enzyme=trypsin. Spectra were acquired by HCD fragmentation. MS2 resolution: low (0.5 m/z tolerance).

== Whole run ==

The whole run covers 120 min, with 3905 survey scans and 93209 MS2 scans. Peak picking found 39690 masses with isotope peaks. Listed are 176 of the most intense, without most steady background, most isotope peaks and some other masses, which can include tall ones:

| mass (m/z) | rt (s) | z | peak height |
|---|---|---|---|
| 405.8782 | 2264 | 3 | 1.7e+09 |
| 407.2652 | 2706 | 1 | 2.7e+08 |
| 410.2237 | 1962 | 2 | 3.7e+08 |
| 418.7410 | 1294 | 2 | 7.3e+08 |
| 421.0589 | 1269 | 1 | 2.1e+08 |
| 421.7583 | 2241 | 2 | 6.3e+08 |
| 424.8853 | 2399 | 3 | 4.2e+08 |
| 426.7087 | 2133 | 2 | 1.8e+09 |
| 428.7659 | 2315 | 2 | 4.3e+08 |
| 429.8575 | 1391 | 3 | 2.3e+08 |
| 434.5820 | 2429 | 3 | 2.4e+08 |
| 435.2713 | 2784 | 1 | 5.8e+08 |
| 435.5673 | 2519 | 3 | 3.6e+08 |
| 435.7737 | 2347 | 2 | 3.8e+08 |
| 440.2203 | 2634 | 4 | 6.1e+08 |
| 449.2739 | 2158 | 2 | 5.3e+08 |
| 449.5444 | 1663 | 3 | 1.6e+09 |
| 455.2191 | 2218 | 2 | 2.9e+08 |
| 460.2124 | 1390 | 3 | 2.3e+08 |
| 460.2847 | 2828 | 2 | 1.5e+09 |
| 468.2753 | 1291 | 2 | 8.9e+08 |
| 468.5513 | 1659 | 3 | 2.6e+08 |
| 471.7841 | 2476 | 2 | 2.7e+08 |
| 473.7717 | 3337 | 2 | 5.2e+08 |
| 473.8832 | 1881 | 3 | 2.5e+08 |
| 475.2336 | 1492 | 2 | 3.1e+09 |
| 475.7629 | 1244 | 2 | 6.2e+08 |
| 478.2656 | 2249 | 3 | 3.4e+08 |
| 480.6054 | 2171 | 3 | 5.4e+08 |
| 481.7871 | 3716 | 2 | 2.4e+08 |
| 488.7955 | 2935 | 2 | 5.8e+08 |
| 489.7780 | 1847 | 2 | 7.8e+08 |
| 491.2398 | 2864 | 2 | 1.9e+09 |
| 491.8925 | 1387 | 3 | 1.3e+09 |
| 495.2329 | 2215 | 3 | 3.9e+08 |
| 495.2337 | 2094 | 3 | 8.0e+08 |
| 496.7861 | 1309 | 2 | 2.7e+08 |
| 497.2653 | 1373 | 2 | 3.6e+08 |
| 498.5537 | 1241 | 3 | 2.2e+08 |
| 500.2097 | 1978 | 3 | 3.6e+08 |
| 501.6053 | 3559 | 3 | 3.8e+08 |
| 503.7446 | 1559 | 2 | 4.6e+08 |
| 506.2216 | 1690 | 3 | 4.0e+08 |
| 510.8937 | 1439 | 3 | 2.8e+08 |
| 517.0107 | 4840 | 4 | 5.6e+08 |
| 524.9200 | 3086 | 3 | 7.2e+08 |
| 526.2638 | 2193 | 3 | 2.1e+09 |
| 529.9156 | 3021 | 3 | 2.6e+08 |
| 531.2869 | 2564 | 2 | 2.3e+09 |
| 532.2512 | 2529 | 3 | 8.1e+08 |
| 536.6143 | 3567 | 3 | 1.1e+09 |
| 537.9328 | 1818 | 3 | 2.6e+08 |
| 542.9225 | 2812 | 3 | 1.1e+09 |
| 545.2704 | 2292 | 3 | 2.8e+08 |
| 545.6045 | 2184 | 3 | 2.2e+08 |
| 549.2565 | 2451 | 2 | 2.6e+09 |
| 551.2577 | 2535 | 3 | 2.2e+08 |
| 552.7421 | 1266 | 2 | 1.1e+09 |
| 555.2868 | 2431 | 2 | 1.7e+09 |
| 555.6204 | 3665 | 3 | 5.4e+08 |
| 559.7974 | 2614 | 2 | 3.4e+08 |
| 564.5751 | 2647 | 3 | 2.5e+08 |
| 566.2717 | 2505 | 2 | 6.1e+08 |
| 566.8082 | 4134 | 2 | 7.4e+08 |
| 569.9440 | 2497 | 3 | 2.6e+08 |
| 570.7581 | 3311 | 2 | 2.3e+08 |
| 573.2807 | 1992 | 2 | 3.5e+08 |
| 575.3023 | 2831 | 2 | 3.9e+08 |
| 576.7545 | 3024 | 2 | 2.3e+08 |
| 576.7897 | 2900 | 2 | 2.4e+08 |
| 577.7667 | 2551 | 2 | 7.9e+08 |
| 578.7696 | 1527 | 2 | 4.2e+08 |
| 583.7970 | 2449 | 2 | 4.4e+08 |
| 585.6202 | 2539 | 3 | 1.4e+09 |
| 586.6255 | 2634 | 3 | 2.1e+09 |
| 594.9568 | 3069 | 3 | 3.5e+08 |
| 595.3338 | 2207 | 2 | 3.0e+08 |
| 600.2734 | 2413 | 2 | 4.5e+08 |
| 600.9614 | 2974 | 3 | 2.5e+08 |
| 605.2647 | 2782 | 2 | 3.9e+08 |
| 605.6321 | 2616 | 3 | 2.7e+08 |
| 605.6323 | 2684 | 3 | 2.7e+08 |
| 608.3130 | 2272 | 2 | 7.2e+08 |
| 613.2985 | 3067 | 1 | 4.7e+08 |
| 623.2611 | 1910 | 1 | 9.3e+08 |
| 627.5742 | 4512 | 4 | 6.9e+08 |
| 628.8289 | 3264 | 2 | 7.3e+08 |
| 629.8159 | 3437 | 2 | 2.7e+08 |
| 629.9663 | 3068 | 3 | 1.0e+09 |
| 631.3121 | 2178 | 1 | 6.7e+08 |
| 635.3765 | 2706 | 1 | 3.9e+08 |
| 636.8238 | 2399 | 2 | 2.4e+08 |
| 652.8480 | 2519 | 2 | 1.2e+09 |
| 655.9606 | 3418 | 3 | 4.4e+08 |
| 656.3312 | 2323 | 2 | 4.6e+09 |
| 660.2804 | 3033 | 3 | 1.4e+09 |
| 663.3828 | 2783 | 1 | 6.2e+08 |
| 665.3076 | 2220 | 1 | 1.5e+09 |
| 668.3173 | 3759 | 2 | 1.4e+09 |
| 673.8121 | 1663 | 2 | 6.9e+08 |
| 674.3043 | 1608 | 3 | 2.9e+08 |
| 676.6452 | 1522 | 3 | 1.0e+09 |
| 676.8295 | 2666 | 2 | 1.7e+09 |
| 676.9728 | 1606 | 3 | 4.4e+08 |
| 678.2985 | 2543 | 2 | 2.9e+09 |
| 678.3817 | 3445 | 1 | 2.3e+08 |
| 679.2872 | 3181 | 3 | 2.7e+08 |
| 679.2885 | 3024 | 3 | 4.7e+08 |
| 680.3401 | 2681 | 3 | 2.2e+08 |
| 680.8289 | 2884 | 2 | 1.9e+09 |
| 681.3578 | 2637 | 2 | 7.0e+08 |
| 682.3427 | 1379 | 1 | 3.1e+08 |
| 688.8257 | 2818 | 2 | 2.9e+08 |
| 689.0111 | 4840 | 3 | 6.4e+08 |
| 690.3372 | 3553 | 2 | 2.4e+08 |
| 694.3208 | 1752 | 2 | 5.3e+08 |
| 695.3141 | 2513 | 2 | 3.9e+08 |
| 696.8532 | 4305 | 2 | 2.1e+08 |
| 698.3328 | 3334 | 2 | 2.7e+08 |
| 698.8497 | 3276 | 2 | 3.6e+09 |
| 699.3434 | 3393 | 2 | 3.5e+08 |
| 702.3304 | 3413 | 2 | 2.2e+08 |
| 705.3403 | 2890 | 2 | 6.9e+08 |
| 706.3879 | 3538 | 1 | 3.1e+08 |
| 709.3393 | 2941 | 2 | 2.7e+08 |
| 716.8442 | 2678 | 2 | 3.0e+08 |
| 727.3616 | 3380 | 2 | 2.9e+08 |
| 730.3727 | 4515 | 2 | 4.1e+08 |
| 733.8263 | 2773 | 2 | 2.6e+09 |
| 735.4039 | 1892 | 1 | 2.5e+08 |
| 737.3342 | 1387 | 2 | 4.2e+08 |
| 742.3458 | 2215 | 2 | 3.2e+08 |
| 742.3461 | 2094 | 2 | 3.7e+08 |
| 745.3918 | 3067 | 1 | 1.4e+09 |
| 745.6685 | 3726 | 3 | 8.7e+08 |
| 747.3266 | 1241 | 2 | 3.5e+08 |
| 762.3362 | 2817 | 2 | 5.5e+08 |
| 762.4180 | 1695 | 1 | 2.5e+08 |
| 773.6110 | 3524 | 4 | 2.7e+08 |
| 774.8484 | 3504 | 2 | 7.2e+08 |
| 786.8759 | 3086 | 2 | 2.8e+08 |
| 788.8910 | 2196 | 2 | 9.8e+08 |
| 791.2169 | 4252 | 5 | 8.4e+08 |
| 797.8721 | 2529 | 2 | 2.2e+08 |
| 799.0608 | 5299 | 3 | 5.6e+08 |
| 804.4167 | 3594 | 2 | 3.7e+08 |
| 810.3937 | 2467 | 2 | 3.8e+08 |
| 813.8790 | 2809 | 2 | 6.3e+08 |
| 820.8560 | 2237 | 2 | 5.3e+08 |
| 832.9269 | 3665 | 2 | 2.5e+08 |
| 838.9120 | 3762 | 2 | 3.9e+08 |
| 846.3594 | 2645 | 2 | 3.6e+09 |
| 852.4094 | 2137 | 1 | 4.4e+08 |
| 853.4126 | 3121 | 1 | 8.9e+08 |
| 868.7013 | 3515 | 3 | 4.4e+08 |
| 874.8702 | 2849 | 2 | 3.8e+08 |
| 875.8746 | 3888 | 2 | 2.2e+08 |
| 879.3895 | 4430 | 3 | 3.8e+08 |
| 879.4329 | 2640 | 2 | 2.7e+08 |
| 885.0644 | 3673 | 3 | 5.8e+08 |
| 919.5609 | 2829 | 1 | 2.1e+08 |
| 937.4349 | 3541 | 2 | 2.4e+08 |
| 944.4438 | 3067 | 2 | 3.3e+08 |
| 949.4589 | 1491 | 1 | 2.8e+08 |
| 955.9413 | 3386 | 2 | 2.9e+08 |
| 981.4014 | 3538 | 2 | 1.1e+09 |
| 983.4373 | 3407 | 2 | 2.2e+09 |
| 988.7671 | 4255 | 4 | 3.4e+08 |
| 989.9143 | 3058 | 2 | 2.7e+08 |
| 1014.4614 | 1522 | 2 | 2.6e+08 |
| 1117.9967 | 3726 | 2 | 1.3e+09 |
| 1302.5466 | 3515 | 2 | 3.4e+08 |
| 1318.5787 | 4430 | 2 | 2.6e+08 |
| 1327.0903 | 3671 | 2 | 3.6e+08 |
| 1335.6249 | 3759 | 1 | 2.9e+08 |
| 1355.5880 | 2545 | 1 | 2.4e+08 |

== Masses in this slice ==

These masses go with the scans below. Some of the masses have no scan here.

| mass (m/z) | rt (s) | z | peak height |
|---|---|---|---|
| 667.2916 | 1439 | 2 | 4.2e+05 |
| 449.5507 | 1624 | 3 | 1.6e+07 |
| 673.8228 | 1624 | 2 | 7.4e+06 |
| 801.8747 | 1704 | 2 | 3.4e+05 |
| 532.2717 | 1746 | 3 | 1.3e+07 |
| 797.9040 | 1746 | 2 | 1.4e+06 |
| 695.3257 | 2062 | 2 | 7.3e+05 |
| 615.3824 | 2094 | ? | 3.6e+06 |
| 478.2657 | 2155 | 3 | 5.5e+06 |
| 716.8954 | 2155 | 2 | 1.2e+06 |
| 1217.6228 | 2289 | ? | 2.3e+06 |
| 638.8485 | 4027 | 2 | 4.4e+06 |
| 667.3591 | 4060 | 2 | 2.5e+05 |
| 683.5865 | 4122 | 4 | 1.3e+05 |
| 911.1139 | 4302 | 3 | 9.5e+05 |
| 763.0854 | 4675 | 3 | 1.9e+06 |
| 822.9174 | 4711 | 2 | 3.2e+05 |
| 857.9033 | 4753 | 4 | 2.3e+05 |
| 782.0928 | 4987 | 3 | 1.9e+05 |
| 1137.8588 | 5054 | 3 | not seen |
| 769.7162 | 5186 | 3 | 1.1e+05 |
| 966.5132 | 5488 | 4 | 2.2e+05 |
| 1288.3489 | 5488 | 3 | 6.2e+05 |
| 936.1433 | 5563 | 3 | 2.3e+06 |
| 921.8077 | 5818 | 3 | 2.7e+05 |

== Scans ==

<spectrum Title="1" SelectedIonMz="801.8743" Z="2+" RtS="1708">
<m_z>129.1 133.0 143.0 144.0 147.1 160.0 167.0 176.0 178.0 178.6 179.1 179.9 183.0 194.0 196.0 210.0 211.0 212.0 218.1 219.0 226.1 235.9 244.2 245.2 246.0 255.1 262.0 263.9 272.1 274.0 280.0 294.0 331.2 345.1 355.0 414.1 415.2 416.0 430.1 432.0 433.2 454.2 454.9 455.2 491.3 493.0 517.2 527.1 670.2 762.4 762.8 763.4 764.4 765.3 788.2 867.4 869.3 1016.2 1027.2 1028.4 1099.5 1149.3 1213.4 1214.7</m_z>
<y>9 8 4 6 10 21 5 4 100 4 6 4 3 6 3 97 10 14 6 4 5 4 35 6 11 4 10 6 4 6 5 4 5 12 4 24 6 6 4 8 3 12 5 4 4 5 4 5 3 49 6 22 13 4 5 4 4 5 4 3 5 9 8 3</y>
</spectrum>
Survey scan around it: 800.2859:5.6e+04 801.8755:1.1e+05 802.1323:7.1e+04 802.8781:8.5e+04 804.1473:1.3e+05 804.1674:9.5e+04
Labelled peaks: 147.1: y1, 244.2: y2, 454.2: y4, 670.2: y6, 1099.5: y10, 432.0: b8 2+, 1149.3: b11, 129.1: y1-H2O, 226.1: y2-H2O, 345.1: b3-NH3, 416.0: b4-NH3, 1016.2: b10-H2O
Putative IDs: {"NSC[Carbamidomethyl]AADDKATDPLPK": "90%"}

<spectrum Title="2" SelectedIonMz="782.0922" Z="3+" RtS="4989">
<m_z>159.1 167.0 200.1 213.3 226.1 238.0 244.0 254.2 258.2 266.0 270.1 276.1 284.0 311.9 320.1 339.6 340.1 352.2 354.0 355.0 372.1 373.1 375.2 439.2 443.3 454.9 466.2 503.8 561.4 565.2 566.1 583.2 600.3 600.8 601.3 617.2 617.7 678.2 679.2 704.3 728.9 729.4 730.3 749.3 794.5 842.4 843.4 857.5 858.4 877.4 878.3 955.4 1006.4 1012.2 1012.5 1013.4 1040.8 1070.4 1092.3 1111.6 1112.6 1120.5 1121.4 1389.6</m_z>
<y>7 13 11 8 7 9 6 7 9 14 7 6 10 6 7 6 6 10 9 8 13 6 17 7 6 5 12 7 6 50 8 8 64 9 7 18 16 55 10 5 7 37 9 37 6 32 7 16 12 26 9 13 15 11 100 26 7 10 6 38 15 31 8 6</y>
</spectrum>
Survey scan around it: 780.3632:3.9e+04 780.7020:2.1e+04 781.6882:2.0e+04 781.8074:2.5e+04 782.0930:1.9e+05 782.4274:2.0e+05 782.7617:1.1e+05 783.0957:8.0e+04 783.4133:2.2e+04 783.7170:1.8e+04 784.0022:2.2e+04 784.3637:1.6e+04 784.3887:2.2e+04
Labelled peaks: 276.1: y2, 600.3: y5, 729.4: y6, 842.4: y7, 955.4: y8, 1012.5: y9, 1111.6: y10, 266.0: b2, 466.2: b4, 565.2: b5, 678.2: b6, 340.1: b6 2+, 749.3: b7, 375.2: b7 2+, 877.4: b8, 439.2: b8 2+, 1006.4: b9, 503.8: b9 2+, 1120.5: b10, 617.2: b11 2+, 1389.6: b13, 258.2: y2-H2O, 372.1: y3-H2O, 583.2: y5-NH3, 167.0: a1, 238.0: a2, 566.1: b5 13C, 679.2: b6 13C, 730.3: y6 13C, 843.4: y7 13C, 878.3: b8 13C, 1013.4: y9 13C, 1112.6: y10 13C, 1121.4: b10 13C
Putative IDs: {"H[Carbamidomethyl]AAEVLAQENLVGLLEPINTR": "55%", "[Carbamidomethyl]-HAAEVLAQENLVGLLEPINTR": "15%", "other": "30%"}

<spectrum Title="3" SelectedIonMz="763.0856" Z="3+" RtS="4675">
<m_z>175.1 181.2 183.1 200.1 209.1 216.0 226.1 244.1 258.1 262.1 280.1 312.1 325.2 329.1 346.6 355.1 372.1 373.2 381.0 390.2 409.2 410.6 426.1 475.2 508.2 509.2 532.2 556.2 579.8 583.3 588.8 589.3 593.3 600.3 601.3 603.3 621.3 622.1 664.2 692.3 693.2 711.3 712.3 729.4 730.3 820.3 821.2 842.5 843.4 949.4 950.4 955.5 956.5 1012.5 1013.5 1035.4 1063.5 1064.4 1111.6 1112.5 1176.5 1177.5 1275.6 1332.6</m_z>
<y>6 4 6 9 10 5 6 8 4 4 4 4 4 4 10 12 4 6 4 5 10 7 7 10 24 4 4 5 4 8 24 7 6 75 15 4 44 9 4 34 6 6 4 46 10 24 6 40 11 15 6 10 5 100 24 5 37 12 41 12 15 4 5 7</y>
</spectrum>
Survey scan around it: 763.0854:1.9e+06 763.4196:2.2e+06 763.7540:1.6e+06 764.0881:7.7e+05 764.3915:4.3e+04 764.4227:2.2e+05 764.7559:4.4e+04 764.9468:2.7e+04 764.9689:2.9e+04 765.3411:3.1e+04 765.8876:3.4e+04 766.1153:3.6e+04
Labelled peaks: 175.1: y1, 390.2: y3, 600.3: y5, 729.4: y6, 842.5: y7, 955.5: y8, 1012.5: y9, 1111.6: y10, 556.2: y10 2+, 209.1: b2, 280.1: b3, 409.2: b4, 508.2: b5, 621.3: b6, 692.3: b7, 346.6: b7 2+, 820.3: b8, 410.6: b8 2+, 949.4: b9, 475.2: b9 2+, 1063.5: b10, 532.2: b10 2+, 1176.5: b11, 588.8: b11 2+, 1275.6: b12, 1332.6: b13, 258.1: y2-H2O, 372.1: y3-H2O, 373.2: y3-NH3, 583.3: y5-NH3, 711.3: y6-H2O, 262.1: b3-H2O, 603.3: b6-H2O, 579.8: b11-H2O 2+, 509.2: b5 13C, 601.3: y5 13C, 622.1: b6 13C, 693.2: b7 13C, 730.3: y6 13C, 821.2: b8 13C, 843.4: y7 13C, 950.4: b9 13C, 956.5: y8 13C, 1013.5: y9 13C, 1064.4: b10 13C, 1112.5: y10 13C, 1177.5: b11 13C
Putative IDs: {"HAAEVLAQENLVGLLEPINTR": "99%"}

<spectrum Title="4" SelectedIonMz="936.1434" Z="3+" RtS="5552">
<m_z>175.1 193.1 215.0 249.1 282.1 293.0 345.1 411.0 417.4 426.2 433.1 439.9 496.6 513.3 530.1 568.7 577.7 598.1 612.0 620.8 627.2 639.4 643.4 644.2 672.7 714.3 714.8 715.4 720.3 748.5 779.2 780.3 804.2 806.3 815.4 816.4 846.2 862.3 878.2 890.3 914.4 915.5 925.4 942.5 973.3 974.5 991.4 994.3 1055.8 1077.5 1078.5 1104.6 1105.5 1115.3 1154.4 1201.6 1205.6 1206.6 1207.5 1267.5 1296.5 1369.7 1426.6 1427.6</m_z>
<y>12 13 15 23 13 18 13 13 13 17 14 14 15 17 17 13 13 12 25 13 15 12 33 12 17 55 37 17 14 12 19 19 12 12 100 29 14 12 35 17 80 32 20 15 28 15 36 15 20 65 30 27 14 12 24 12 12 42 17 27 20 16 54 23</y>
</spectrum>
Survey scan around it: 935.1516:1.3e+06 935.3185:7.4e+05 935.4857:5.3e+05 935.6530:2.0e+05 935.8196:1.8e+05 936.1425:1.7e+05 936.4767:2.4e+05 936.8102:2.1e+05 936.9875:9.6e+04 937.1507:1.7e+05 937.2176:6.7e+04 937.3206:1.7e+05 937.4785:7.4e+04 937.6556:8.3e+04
Labelled peaks: 175.1: y1, 530.1: y4, 643.4: y5, 714.3: y6, 815.4: y7, 914.4: y8, 1077.5: y9, 1206.6: y10, 1369.7: y11, 1426.6: y12, 862.3: b7, 991.4: b8, 496.6: b8 2+, 1267.5: b10, 973.3: b8-H2O or y16 2+, 644.2: y5 13C, 816.4: y7 13C, 915.5: y8 13C, 1078.5: y9 13C, 1207.5: y10 13C, 1427.6: y12 13C
Putative IDs: {"[Carbamyl]-IPSKMDFELYLGYEYVTALQNLR": "50%", "other": "50%"}

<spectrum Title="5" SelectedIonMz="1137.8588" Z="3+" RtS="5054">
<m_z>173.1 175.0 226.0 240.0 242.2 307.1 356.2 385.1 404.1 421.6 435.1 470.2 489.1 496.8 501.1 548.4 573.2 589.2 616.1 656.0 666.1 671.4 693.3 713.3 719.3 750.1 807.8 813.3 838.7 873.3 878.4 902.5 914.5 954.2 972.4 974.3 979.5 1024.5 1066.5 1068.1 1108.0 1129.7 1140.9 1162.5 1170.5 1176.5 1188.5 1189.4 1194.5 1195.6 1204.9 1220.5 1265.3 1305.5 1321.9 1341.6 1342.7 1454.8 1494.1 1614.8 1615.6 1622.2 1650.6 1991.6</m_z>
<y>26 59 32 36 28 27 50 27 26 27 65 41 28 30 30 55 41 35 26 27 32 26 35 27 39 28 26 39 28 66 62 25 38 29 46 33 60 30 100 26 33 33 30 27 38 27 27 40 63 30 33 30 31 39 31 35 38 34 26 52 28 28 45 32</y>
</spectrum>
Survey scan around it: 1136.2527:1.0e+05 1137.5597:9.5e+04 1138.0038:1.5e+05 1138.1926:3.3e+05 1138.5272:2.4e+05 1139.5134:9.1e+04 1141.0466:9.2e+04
Labelled peaks: 175.0: y1, 435.1: y3, 548.4: y4, 878.4: y7, 979.5: y8, 1066.5: y9, 1194.5: y10, 1341.6: y11, 671.4: y11 2+, 1454.8: y12, 1614.8: y13, 807.8: y13 2+, 1170.5: y19 2+, 1220.5: y20 2+, 1305.5: y22 2+, 240.0: b2, 873.3: b8, 972.4: b9, 1188.5: b11, 1176.5: y10-H2O, 1650.6: b15 or y28 2+, 1195.6: y10 13C, 1615.6: y13 13C
Putative IDs: {"[Gln->pyro-Glu]-QQDDFGKAVTDC[Carbamidomethyl]TSNFC[Carbamidomethyl]LFQSTSKDLLFR": "99%"}

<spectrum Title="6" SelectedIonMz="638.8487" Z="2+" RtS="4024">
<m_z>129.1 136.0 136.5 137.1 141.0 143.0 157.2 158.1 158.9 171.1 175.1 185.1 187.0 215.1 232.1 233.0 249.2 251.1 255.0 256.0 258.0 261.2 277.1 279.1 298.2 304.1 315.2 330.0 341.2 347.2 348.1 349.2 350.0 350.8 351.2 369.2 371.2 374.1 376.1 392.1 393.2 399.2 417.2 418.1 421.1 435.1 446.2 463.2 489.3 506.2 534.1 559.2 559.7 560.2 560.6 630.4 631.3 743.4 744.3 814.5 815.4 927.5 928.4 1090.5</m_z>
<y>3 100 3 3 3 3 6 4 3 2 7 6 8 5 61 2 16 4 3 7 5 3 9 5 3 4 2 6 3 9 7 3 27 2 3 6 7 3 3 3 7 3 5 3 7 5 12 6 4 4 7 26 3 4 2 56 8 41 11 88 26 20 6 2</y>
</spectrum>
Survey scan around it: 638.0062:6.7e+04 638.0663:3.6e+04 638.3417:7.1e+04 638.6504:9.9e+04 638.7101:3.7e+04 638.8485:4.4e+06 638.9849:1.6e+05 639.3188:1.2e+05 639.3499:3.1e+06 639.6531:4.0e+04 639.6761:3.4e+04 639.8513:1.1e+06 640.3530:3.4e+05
Labelled peaks: 175.1: y1, 232.1: y2, 347.2: y3, 446.2: y4, 559.2: y5, 630.4: y6, 743.4: y7, 814.5: y8, 927.5: y9, 187.0: b2, 350.0: b3, 463.2: b4, 157.2: y1-H2O, 215.1: y2-NH3, 435.1: a4, 506.2: a5, 136.0: immonium Y, 350.8: b3 13C, 631.3: y6 13C, 744.3: y7 13C, 815.4: y8 13C, 928.4: y9 13C
Putative IDs: {"ADYIALAIVDGR": "99%"}

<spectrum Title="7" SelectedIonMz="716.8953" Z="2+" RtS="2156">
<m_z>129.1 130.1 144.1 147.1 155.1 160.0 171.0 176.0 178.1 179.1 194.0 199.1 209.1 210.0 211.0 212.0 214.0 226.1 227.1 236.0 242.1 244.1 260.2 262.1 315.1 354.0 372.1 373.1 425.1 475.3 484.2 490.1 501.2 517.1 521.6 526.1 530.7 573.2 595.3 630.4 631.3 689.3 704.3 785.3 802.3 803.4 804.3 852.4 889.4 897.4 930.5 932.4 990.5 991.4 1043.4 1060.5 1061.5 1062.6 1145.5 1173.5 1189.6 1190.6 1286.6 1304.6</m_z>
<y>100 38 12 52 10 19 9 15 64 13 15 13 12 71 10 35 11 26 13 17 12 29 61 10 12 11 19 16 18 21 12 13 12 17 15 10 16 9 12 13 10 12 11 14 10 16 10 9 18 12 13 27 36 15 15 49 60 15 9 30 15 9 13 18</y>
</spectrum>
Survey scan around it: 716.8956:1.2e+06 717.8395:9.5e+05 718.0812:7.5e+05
Labelled peaks: 147.1: y1, 260.2: y2, 501.2: y4, 630.4: y5, 889.4: y7, 990.5: y8, 1061.5: y9, 1189.6: y10, 595.3: y10 2+, 1304.6: y11, 244.1: b2, 372.1: b3, 704.3: b6, 803.4: b7, 932.4: b8, 1060.5: b9, 1173.5: b10, 1286.6: b11, 129.1: y1-H2O, 242.1: y2-H2O, 226.1: b2-H2O, 785.3: b7-H2O, 1043.4: b9-NH3, 1145.5: a10, 804.3: b7 13C, 991.4: y8 13C, 1062.6: y9 13C, 1190.6: y10 13C
Putative IDs: {"KDKATC[Carbamidomethyl]VEQILK": "99%"}

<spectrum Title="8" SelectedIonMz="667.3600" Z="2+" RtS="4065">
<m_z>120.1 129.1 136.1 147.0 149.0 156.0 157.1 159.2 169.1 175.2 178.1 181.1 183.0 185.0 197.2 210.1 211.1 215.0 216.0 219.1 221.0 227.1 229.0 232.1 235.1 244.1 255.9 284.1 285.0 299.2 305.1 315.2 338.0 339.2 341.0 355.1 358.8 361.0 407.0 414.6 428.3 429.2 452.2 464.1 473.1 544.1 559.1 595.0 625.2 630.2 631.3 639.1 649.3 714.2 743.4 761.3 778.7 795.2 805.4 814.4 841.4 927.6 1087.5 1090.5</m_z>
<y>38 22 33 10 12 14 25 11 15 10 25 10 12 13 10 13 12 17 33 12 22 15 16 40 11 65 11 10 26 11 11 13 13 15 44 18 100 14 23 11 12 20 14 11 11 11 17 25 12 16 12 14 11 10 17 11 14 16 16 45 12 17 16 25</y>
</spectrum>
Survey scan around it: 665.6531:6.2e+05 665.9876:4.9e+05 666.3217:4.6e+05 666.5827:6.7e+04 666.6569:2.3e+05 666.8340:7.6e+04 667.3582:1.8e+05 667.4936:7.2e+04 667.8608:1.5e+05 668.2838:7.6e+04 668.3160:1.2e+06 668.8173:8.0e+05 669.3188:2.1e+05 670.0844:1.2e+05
Against scan 6, the neutral mass is about 57.02 Da heavier. Recurring here: scan 6's y1, y2, y5, y6, y7, y8 and y9. Moved by the same mass: scan 6's b2 to 244.1, b3 to 407.0.
Labelled peaks: 175.2: y1, 232.1: y2, 559.1: y5, 630.2: y6, 743.4: y7, 814.4: y8, 927.6: y9, 1090.5: y10, 129.1: b1, 244.1: b2, 407.0: b3, 157.1: y1-H2O, 428.3: y4-H2O, 429.2: y4-NH3, 216.0: a2, 136.1: immonium Y
Putative IDs: {"[Carbamidomethyl]-ADYIALAIVDGR": "80%", "AD[Carbamidomethyl]YIALAIVDGR": "5%"}

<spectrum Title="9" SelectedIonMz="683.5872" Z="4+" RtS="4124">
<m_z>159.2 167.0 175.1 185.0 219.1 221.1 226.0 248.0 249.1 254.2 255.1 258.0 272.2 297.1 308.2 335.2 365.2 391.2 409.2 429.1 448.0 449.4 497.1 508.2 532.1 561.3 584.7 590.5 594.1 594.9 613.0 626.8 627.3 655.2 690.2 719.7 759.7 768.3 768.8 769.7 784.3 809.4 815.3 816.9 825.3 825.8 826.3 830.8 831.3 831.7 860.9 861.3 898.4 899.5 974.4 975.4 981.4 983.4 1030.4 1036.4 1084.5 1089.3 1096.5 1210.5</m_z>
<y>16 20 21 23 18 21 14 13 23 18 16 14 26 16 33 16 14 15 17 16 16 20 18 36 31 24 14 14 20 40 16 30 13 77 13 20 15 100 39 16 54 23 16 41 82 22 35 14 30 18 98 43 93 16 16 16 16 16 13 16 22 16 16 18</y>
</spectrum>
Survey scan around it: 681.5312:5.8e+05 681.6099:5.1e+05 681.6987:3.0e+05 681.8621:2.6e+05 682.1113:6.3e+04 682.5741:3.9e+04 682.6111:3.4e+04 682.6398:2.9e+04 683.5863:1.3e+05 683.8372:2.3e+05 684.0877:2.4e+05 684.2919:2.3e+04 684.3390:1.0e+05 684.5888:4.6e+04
Labelled peaks: 175.1: y1, 335.2: y2, 448.0: y3, 561.3: y4, 690.2: y5, 981.4: y7, 1096.5: y8, 626.8: y9 2+, 719.7: y11 2+, 768.3: y12 2+, 825.3: y13 2+, 860.9: y14 2+, 974.4: y16 2+, 308.2: b2, 409.2: b3, 508.2: b4, 655.2: b5, 784.3: b6, 898.4: b7, 391.2: b3-H2O, 167.0: a1, 983.4: a8, 899.5: b7 13C
Putative IDs: {"[Carbamidomethyl]-HLTVFENLANPADRDQYELLC[Carbamidomethyl]R": "50%", "H[Carbamidomethyl]LTVFENLANPADRDQYELLC[Carbamidomethyl]R": "20%", "other": "30%"}

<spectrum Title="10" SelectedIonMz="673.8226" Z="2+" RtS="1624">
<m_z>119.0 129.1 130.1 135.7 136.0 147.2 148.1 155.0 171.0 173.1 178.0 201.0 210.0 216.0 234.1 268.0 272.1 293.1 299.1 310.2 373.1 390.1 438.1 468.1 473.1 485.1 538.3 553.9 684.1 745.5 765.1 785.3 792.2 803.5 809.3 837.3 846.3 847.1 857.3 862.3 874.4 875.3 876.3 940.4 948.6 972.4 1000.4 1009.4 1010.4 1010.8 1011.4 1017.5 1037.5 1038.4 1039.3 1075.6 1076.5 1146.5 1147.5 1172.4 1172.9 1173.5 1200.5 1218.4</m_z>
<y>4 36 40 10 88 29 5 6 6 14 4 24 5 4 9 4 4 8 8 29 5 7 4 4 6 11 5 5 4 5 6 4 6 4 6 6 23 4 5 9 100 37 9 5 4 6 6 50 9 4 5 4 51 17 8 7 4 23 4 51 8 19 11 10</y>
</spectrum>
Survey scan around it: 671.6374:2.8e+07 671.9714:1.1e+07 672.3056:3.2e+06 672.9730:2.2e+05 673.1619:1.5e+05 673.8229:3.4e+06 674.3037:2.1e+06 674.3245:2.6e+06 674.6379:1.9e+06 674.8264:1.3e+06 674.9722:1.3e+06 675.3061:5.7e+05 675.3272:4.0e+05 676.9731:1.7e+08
Labelled peaks: 147.2: y1, 310.2: y2, 473.1: y3, 862.3: y6, 1075.6: y8, 538.3: y8 2+, 1146.5: y9, 201.0: b2, 272.1: b3, 485.1: b5, 745.5: b7, 874.4: b8, 1037.5: b9, 1200.5: b10, 129.1: y1-H2O, 130.1: y1-NH3, 293.1: y2-NH3, 1000.4: y7-H2O, 468.1: b5-NH3, 857.3: b8-NH3, 173.1: a2, 846.3: a8, 136.0: immonium Y, 875.3: b8 13C, 1038.4: b9 13C, 1076.5: y8 13C, 1147.5: y9 13C
Putative IDs: {"AEAGRPYEYYK": "99%"}

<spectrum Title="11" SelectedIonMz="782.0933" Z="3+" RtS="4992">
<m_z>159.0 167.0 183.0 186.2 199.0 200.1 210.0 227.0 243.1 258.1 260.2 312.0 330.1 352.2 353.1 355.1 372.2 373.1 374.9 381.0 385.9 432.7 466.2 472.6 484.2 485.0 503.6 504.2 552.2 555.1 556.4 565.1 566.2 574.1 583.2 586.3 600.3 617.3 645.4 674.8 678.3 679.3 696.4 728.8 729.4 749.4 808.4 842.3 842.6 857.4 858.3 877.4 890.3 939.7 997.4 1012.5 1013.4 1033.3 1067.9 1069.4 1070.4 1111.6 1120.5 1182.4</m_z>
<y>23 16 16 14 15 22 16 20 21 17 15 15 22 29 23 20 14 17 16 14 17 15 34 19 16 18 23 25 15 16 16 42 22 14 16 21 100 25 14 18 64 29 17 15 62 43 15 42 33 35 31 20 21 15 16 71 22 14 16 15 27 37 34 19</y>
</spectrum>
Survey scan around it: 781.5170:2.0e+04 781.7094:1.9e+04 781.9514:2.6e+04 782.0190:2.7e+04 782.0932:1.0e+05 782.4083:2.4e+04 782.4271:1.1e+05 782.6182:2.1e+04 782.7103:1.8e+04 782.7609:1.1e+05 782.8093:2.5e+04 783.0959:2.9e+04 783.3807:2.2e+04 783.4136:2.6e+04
Labelled peaks: 600.3: y5, 729.4: y6, 842.3: y7, 1012.5: y9, 1111.6: y10, 556.4: y10 2+, 890.3: y16 2+, 466.2: b4, 565.1: b5, 678.3: b6, 749.4: b7, 877.4: b8, 503.6: b9 2+, 1120.5: b10, 617.3: b11 2+, 808.4: b15 2+, 372.2: y3-H2O, 583.2: y5-NH3, 167.0: a1, 679.3: b6 13C, 1013.4: y9 13C
Putative IDs: {"H[Carbamidomethyl]AAEVLAQENLVGLLEPINTR": "45%", "HAAE[Carbamidomethyl]VLAQENLVGLLEPINTR": "15%", "[Carbamidomethyl]-HAAEVLAQENLVGLLEPINTR": "10%", "other": "30%"}

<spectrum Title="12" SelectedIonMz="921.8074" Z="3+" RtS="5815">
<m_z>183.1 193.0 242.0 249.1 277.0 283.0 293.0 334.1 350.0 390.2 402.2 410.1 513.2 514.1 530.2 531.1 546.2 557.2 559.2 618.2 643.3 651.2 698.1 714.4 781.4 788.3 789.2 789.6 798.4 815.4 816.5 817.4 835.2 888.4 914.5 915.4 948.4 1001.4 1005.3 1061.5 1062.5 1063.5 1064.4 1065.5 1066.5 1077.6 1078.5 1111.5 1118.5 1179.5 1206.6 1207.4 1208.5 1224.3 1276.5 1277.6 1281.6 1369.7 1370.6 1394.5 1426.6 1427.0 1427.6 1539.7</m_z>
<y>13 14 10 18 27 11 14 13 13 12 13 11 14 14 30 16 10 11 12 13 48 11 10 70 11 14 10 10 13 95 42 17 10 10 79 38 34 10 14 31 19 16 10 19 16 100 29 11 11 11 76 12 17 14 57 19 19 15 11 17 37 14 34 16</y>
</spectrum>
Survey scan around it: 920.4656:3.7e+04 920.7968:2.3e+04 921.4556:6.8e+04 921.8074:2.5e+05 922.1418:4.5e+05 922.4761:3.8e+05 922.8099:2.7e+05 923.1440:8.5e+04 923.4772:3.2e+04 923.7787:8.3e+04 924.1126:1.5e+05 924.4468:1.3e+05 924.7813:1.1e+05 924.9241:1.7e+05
Labelled peaks: 402.2: y3, 530.2: y4, 643.3: y5, 714.4: y6, 815.4: y7, 914.5: y8, 1077.6: y9, 1206.6: y10, 1369.7: y11, 1426.6: y12, 557.2: b5, 410.1: b7 2+, 948.4: b8, 1061.5: b9, 1394.5: b12, 698.1: b12 2+, 798.4: y7-NH3, 193.0: b2-H2O, 183.1: a2, 1539.7: y13 or b13-H2O, 816.5: y7 13C, 915.4: y8 13C, 1062.5: b9 13C, 1078.5: y9 13C, 1370.6: y11 13C
Putative IDs: {"IPSKMDFELYLGYEYVTALQNLR": "99%"}

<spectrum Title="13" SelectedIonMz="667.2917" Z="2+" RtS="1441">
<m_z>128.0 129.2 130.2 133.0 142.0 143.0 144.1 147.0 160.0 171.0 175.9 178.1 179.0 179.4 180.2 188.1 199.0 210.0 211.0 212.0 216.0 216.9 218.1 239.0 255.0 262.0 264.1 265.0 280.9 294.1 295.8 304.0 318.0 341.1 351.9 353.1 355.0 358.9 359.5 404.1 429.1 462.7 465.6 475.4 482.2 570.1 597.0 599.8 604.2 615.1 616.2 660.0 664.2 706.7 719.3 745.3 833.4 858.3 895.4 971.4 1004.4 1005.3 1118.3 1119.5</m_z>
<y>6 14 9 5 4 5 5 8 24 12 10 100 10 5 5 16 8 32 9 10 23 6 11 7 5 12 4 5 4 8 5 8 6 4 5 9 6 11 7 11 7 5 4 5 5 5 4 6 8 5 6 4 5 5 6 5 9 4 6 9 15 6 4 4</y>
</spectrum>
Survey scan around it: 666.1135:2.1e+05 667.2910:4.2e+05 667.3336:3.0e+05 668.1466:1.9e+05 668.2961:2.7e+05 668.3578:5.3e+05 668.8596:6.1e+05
Labelled peaks: 147.0: y1, 218.1: y2, 404.1: y3, 604.2: y5, 719.3: y6, 833.4: y7, 1004.4: y9, 1118.3: y10, 216.0: b2, 615.1: b6, 199.0: b2-NH3, 188.1: a2, 1005.3: y9 13C
Putative IDs: {"NTNGNNDEAWAK": "99%"}

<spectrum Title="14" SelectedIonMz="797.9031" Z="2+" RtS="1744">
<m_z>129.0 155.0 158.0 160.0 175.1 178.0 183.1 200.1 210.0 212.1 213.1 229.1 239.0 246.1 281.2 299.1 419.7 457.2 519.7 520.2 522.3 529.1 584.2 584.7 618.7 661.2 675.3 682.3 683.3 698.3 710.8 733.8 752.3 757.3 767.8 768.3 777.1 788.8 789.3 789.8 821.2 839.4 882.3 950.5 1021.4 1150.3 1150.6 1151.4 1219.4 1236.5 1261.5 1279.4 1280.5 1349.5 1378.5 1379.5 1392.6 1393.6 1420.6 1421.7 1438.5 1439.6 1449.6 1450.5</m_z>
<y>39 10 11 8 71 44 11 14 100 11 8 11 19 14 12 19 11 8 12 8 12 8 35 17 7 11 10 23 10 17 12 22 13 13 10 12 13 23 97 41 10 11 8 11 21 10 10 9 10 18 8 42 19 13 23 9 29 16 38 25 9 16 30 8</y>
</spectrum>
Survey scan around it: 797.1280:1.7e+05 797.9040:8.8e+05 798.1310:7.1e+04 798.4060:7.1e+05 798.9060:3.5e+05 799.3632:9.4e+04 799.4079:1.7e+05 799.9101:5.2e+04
Labelled peaks: 175.1: y1, 246.1: y2, 522.3: y4, 682.3: y5, 419.7: y6 2+, 519.7: y8 2+, 584.2: y9 2+, 698.3: y11 2+, 733.8: y12 2+, 200.1: b2, 299.1: b3, 757.3: b7, 457.2: b8 2+, 1236.5: b10, 618.7: b10 2+, 1349.5: b11, 675.3: b11 2+, 1420.6: b12, 710.8: b12 2+, 158.0: y1-NH3, 229.1: y2-NH3, 1449.6: y12-NH3, 183.1: b2-NH3, 281.2: b3-H2O, 1219.4: b10-NH3, 529.1: a5, 1392.6: a12, 789.3: precursor-H2O 2+, 789.8: precursor-NH3 2+, 683.3: y5 13C, 1421.7: b12 13C, 1450.5: y12-NH3 13C
Putative IDs: {"KAVEEAERC[Carbamidomethyl]YLAR": "99%"}

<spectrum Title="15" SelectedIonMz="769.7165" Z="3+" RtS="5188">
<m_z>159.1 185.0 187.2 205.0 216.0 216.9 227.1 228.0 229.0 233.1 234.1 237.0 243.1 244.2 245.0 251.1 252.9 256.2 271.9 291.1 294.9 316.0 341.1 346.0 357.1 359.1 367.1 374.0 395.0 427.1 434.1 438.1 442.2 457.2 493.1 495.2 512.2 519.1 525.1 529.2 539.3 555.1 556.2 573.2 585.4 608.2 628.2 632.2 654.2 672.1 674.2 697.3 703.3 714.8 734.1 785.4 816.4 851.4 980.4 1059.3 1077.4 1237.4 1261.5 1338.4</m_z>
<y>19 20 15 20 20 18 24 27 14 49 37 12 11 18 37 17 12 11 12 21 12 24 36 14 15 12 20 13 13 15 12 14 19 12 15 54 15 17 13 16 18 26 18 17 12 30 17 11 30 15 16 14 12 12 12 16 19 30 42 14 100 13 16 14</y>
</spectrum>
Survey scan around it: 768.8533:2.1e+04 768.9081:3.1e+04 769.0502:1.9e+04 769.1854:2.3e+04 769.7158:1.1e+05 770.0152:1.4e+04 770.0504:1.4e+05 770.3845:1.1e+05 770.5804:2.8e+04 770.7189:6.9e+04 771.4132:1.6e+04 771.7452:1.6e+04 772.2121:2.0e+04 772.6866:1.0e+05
Labelled peaks: 234.1: y2, 291.1: y3, 438.1: y4, 495.2: y5, 608.2: y6, 851.4: y8, 980.4: y9, 1077.4: y10, 539.3: y10 2+, 1237.4: y11, 1338.4: y12, 346.0: b3, 573.2: b5, 672.1: b6, 785.4: b7, 427.1: b4-H2O, 555.1: b5-H2O, 654.2: b6-H2O, 159.1: immonium W
Putative IDs: {"ETDVQVLLATC[Carbamidomethyl]PEGWIGFGSK": "98%"}

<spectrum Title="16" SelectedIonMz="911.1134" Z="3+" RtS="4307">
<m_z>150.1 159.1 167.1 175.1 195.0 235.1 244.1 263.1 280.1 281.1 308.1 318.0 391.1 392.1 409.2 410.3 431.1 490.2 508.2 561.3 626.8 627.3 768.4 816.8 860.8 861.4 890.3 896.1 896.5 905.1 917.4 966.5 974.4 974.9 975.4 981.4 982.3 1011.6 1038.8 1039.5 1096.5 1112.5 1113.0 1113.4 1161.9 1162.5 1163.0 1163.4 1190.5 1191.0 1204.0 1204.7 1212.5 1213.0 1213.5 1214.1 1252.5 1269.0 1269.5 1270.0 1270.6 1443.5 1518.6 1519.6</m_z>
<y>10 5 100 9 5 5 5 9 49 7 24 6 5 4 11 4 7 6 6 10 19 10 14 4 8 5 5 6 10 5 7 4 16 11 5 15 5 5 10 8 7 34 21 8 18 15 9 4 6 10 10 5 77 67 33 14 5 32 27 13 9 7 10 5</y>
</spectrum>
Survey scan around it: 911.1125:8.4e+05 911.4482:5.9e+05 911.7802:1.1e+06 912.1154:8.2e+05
Labelled peaks: 175.1: y1, 561.3: y4, 981.4: y7, 1096.5: y8, 1252.5: y9, 626.8: y9 2+, 768.4: y12 2+, 860.8: y14 2+, 917.4: y15 2+, 974.4: y16 2+, 1038.8: y17 2+, 1112.5: y18 2+, 1161.9: y19 2+, 1212.5: y20 2+, 1269.0: y21 2+, 308.1: b2, 409.2: b3, 508.2: b4, 1011.6: b8, 318.0: y2-NH3, 431.1: y3-NH3, 1518.6: y12-NH3, 391.1: b3-H2O, 490.2: b4-H2O, 167.1: a1, 280.1: a2, 1204.0: y20-H2O 2+ or y20-NH3 2+, 410.3: b3 13C, 982.3: y7 13C, 1519.6: y12-NH3 13C
Putative IDs: {"H[Carbamidomethyl]LTVFENLANPADRDQYELLC[Carbamidomethyl]R": "60%", "[Carbamidomethyl]-HLTVFENLANPADRDQYELLC[Carbamidomethyl]R": "30%"}

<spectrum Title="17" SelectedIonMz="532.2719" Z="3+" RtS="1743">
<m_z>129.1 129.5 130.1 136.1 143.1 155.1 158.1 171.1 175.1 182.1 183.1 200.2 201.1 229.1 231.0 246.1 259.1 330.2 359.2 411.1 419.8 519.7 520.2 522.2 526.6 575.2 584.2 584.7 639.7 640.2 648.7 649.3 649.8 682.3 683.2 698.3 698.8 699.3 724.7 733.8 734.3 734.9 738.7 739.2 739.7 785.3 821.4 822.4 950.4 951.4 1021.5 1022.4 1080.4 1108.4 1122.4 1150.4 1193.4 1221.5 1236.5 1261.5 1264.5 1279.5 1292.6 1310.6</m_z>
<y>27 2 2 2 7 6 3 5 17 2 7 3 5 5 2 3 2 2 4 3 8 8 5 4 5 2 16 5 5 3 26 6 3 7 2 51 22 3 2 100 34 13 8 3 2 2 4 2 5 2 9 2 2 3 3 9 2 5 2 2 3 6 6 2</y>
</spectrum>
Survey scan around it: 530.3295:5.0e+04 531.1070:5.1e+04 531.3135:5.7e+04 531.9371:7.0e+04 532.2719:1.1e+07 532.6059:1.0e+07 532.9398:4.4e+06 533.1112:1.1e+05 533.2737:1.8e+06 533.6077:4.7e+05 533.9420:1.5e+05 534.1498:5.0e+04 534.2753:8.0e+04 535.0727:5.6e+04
The same neutral mass as scan 14, in a different charge state and at about the same time. The peaks in common include scan 14's y2, y4, y5, y6 2+, y8 2+, y9 2+, y11 2+ and y12 2+.
Labelled peaks: 175.1: y1, 246.1: y2, 359.2: y3, 522.2: y4, 682.3: y5, 419.8: y6 2+, 519.7: y8 2+, 584.2: y9 2+, 648.7: y10 2+, 698.3: y11 2+, 733.8: y12 2+, 200.2: b2, 1236.5: b10, 158.1: y1-NH3, 229.1: y2-NH3, 821.4: y6-NH3, 1021.5: y8-NH3, 1150.4: y9-NH3, 182.1: b2-H2O, 183.1: b2-NH3, 136.1: immonium Y, 683.2: y5 13C, 822.4: y6-NH3 13C, 1022.4: y8-NH3 13C
Putative IDs: {"KAVEEAERC[Carbamidomethyl]YLAR": "99%"}

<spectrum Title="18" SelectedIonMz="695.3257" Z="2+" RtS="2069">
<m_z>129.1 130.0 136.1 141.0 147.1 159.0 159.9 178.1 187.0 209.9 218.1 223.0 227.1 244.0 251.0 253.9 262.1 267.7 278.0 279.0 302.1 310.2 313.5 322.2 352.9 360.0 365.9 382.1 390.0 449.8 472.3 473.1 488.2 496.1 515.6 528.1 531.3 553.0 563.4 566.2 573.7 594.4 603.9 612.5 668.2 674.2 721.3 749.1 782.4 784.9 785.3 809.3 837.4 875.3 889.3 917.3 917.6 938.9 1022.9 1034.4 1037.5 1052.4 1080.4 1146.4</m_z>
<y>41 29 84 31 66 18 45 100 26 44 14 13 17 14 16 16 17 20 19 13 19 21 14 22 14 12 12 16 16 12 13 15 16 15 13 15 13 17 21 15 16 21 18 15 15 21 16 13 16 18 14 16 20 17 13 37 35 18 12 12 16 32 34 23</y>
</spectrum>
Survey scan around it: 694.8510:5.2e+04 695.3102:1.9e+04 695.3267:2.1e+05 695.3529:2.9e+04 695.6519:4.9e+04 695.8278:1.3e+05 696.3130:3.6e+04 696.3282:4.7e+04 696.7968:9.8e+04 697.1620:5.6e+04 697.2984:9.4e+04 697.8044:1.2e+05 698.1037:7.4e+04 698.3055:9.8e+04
Against scan 10, this peptide measures about 43.01 Da heavier. Recurring here: that scan's y1, y2, y3 and y9. Moved by the same mass: that scan's b2 to 244.0, b5 to 528.1, b8 to 917.3, b9 to 1080.4.
Labelled peaks: 147.1: y1, 310.2: y2, 473.1: y3, 1146.4: y9, 573.7: y9 2+, 244.0: b2, 528.1: b5, 917.3: b8, 1080.4: b9, 129.1: y1-H2O, 136.1: immonium Y
Putative IDs: {"[Carbamyl]-AEAGRPYEYYK": "80%", "other": "20%"}

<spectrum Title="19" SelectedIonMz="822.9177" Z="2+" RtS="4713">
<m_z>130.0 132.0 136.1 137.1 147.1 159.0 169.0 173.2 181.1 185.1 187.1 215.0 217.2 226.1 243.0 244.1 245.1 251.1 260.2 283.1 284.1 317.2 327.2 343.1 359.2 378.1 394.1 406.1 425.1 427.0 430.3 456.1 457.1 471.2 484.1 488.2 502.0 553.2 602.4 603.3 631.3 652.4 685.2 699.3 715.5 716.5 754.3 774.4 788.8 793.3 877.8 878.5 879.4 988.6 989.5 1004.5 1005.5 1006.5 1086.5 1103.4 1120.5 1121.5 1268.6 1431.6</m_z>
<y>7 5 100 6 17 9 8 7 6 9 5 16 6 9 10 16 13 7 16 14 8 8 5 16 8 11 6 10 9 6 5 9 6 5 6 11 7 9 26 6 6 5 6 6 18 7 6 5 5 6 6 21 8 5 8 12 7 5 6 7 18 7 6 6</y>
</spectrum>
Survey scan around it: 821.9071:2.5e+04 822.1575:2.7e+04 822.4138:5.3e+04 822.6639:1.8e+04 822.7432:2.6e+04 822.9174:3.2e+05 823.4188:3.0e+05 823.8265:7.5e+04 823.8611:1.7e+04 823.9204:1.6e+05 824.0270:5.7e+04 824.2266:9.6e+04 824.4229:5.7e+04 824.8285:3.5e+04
Labelled peaks: 147.1: y1, 260.2: y2, 359.2: y3, 488.2: y4, 602.4: y5, 715.5: y6, 878.5: y7, 1120.5: y9, 215.0: b2, 378.1: b3, 130.0: y1-NH3, 243.0: y2-NH3, 471.2: y4-NH3, 988.6: y8-H2O, 989.5: y8-NH3, 1268.6: b10-H2O, 187.1: a2, 136.1: immonium Y, 603.3: y5 13C, 716.5: y6 13C, 879.4: y7 13C, 1121.5: y9 13C
Putative IDs: {"VDYFNQYINEVLK": "99%"}

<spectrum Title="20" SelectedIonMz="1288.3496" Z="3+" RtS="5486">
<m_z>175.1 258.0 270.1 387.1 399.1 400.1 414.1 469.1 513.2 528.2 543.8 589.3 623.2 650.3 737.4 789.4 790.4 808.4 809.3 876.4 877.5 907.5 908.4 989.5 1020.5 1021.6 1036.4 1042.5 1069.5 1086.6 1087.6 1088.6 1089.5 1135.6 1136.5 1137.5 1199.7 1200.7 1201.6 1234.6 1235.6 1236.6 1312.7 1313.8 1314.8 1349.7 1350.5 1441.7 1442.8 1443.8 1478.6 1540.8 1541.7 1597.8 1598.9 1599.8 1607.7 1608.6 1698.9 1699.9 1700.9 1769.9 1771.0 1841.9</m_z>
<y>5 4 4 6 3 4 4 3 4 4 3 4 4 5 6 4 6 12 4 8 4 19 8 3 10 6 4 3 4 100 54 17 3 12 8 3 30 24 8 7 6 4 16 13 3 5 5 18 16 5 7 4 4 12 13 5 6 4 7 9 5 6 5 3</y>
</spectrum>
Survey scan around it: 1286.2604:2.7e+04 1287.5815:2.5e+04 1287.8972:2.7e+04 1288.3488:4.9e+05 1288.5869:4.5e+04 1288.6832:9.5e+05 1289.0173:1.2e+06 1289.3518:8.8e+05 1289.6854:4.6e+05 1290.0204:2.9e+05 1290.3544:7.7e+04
Labelled peaks: 175.1: y1, 387.1: y3, 589.3: y5, 789.4: y7, 876.4: y8, 989.5: y9, 1086.6: y10, 543.8: y10 2+, 1199.7: y11, 1312.7: y12, 1441.7: y13, 1540.8: y14, 1597.8: y15, 1698.9: y16, 1769.9: y17, 414.1: b4, 513.2: b5, 650.3: b6, 737.4: b7, 808.4: b8, 907.5: b9, 1020.5: b10, 1135.6: b11, 1234.6: b12, 1349.7: b13, 1607.7: b15, 1069.5: y10-NH3, 809.3: b8 13C, 877.5: y8 13C, 908.4: b9 13C, 1021.6: b10 13C, 1087.6: y10 13C, 1136.5: b11 13C, 1200.7: y11 13C, 1235.6: b12 13C, 1313.8: y12 13C, 1350.5: b13 13C, 1442.8: y13 13C, 1541.7: y14 13C, 1608.6: b15 13C, 1699.9: y16 13C, 1771.0: y17 13C
Putative IDs: {"VSQVVHSAVLDVDEEGTEGAAATGVEIIPLSSLTTIVR": "99%"}

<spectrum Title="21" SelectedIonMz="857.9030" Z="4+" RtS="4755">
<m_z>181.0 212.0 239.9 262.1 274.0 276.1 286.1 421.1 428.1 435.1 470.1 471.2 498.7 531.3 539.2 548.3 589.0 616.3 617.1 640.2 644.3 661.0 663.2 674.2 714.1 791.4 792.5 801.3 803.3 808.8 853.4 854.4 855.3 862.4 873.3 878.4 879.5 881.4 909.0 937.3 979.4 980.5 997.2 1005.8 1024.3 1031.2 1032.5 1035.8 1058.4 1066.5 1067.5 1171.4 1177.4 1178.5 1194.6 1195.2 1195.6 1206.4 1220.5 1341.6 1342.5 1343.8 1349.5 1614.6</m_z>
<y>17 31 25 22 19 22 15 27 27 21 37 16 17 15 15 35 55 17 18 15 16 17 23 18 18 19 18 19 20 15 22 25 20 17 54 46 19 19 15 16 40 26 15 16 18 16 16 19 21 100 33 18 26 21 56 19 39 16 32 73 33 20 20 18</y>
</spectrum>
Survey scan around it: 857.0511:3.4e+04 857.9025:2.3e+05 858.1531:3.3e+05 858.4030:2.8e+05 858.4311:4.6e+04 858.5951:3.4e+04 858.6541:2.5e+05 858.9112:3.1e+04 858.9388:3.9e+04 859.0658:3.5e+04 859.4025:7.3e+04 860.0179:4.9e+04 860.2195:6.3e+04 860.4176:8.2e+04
Relative to scan 5, this peptide measures about 17.03 Da heavier. The peaks in common include scan 5's y4, y7, y8, y9, y10, y11, y13 and y20 2+.
Labelled peaks: 435.1: y3, 548.3: y4, 791.4: y6, 878.4: y7, 979.4: y8, 1066.5: y9, 1194.6: y10, 1341.6: y11, 1614.6: y13, 881.4: y14 2+, 1032.5: y17 2+, 1220.5: y20 2+, 1058.4: y27 3+, 531.3: y4-NH3, 239.9: b2-NH3, 470.1: b4-NH3, 617.1: b5-NH3, 674.2: b6-NH3, 801.3: b7-H2O, 873.3: b8-NH3, 1177.4: a11, 663.2: y5 or a6, 1035.8: b18-NH3 2+ or b18-H2O 2+, 853.4: precursor-H2O 4+, 471.2: b4-NH3 13C, 879.5: y7 13C, 980.5: y8 13C, 1067.5: y9 13C, 1342.5: y11 13C
Putative IDs: {"QQDDFGKAVTDC[Carbamidomethyl]TSNFC[Carbamidomethyl]LFQSTSKDLLFR": "99%"}

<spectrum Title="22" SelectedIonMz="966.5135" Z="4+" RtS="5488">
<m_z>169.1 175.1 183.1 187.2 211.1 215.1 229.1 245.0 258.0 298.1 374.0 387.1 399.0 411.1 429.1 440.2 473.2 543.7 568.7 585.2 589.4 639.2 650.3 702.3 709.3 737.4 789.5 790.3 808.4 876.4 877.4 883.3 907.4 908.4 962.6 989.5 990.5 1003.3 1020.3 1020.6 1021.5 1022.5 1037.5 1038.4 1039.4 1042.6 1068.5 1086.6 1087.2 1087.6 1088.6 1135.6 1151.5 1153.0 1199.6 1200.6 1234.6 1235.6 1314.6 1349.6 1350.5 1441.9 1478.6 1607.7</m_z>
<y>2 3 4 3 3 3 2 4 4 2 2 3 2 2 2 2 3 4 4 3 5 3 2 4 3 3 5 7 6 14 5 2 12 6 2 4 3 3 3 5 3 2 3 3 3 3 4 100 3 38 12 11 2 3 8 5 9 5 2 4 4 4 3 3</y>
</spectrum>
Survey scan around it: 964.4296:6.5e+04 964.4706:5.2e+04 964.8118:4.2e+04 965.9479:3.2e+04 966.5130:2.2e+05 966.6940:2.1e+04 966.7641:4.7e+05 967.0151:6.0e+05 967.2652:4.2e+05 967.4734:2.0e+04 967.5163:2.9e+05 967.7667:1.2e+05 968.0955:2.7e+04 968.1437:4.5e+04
Same neutral mass as scan 20, in a different charge state and at about the same time. The peaks in common include that scan's y5, y7, y8, y9, y10, y10 2+, y11 and y13.
Labelled peaks: 175.1: y1, 387.1: y3, 589.4: y5, 789.5: y7, 876.4: y8, 989.5: y9, 1086.6: y10, 543.7: y10 2+, 1199.6: y11, 1441.9: y13, 187.2: b2, 650.3: b6, 737.4: b7, 808.4: b8, 907.4: b9, 1020.6: b10, 1135.6: b11, 1234.6: b12, 1349.6: b13, 1607.7: b15, 883.3: b17 2+, 1068.5: y10-H2O, 298.1: b3-NH3, 709.3: a7, 877.4: y8 13C, 908.4: b9 13C, 990.5: y9 13C, 1021.5: b10 13C, 1200.6: y11 13C, 1235.6: b12 13C, 1350.5: b13 13C
Putative IDs: {"VSQVVHSAVLDVDEEGTEGAAATGVEIIPLSSLTTIVR": "99%"}

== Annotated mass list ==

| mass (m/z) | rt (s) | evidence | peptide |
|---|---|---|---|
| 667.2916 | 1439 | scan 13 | NTNGNNDEAWAK |
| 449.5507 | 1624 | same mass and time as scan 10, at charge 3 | AEAGRPYEYYK |
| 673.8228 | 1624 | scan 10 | AEAGRPYEYYK |
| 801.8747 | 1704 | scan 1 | NSC[Carbamidomethyl]AADDKATDPLPK |
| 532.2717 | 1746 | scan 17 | KAVEEAERC[Carbamidomethyl]YLAR |
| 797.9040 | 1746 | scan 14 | KAVEEAERC[Carbamidomethyl]YLAR |
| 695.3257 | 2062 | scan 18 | [Carbamyl]-AEAGRPYEYYK (uncertain) |
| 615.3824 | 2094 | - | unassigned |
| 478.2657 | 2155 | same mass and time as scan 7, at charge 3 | KDKATC[Carbamidomethyl]VEQILK |
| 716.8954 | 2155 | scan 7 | KDKATC[Carbamidomethyl]VEQILK |
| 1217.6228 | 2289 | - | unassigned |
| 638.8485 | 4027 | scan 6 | ADYIALAIVDGR |
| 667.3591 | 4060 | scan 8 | [Carbamidomethyl]-ADYIALAIVDGR (site uncertain) |
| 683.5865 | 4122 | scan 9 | [Carbamidomethyl]-HLTVFENLANPADRDQYELLC[Carbamidomethyl]R (uncertain) |
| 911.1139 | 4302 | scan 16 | H[Carbamidomethyl]LTVFENLANPADRDQYELLC[Carbamidomethyl]R (site uncertain) |
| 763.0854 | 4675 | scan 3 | HAAEVLAQENLVGLLEPINTR |
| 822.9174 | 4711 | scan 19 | VDYFNQYINEVLK |
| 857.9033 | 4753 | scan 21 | QQDDFGKAVTDC[Carbamidomethyl]TSNFC[Carbamidomethyl]LFQSTSKDLLFR |
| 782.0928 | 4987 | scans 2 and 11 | H[Carbamidomethyl]AAEVLAQENLVGLLEPINTR (uncertain) |
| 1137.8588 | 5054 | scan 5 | [Gln->pyro-Glu]-QQDDFGKAVTDC[Carbamidomethyl]TSNFC[Carbamidomethyl]LFQSTSKDLLFR |
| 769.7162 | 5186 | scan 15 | ETDVQVLLATC[Carbamidomethyl]PEGWIGFGSK |
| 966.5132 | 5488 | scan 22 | VSQVVHSAVLDVDEEGTEGAAATGVEIIPLSSLTTIVR |
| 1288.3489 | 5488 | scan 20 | VSQVVHSAVLDVDEEGTEGAAATGVEIIPLSSLTTIVR |
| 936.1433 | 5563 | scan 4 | [Carbamyl]-IPSKMDFELYLGYEYVTALQNLR (uncertain) |
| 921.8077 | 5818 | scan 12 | IPSKMDFELYLGYEYVTALQNLR |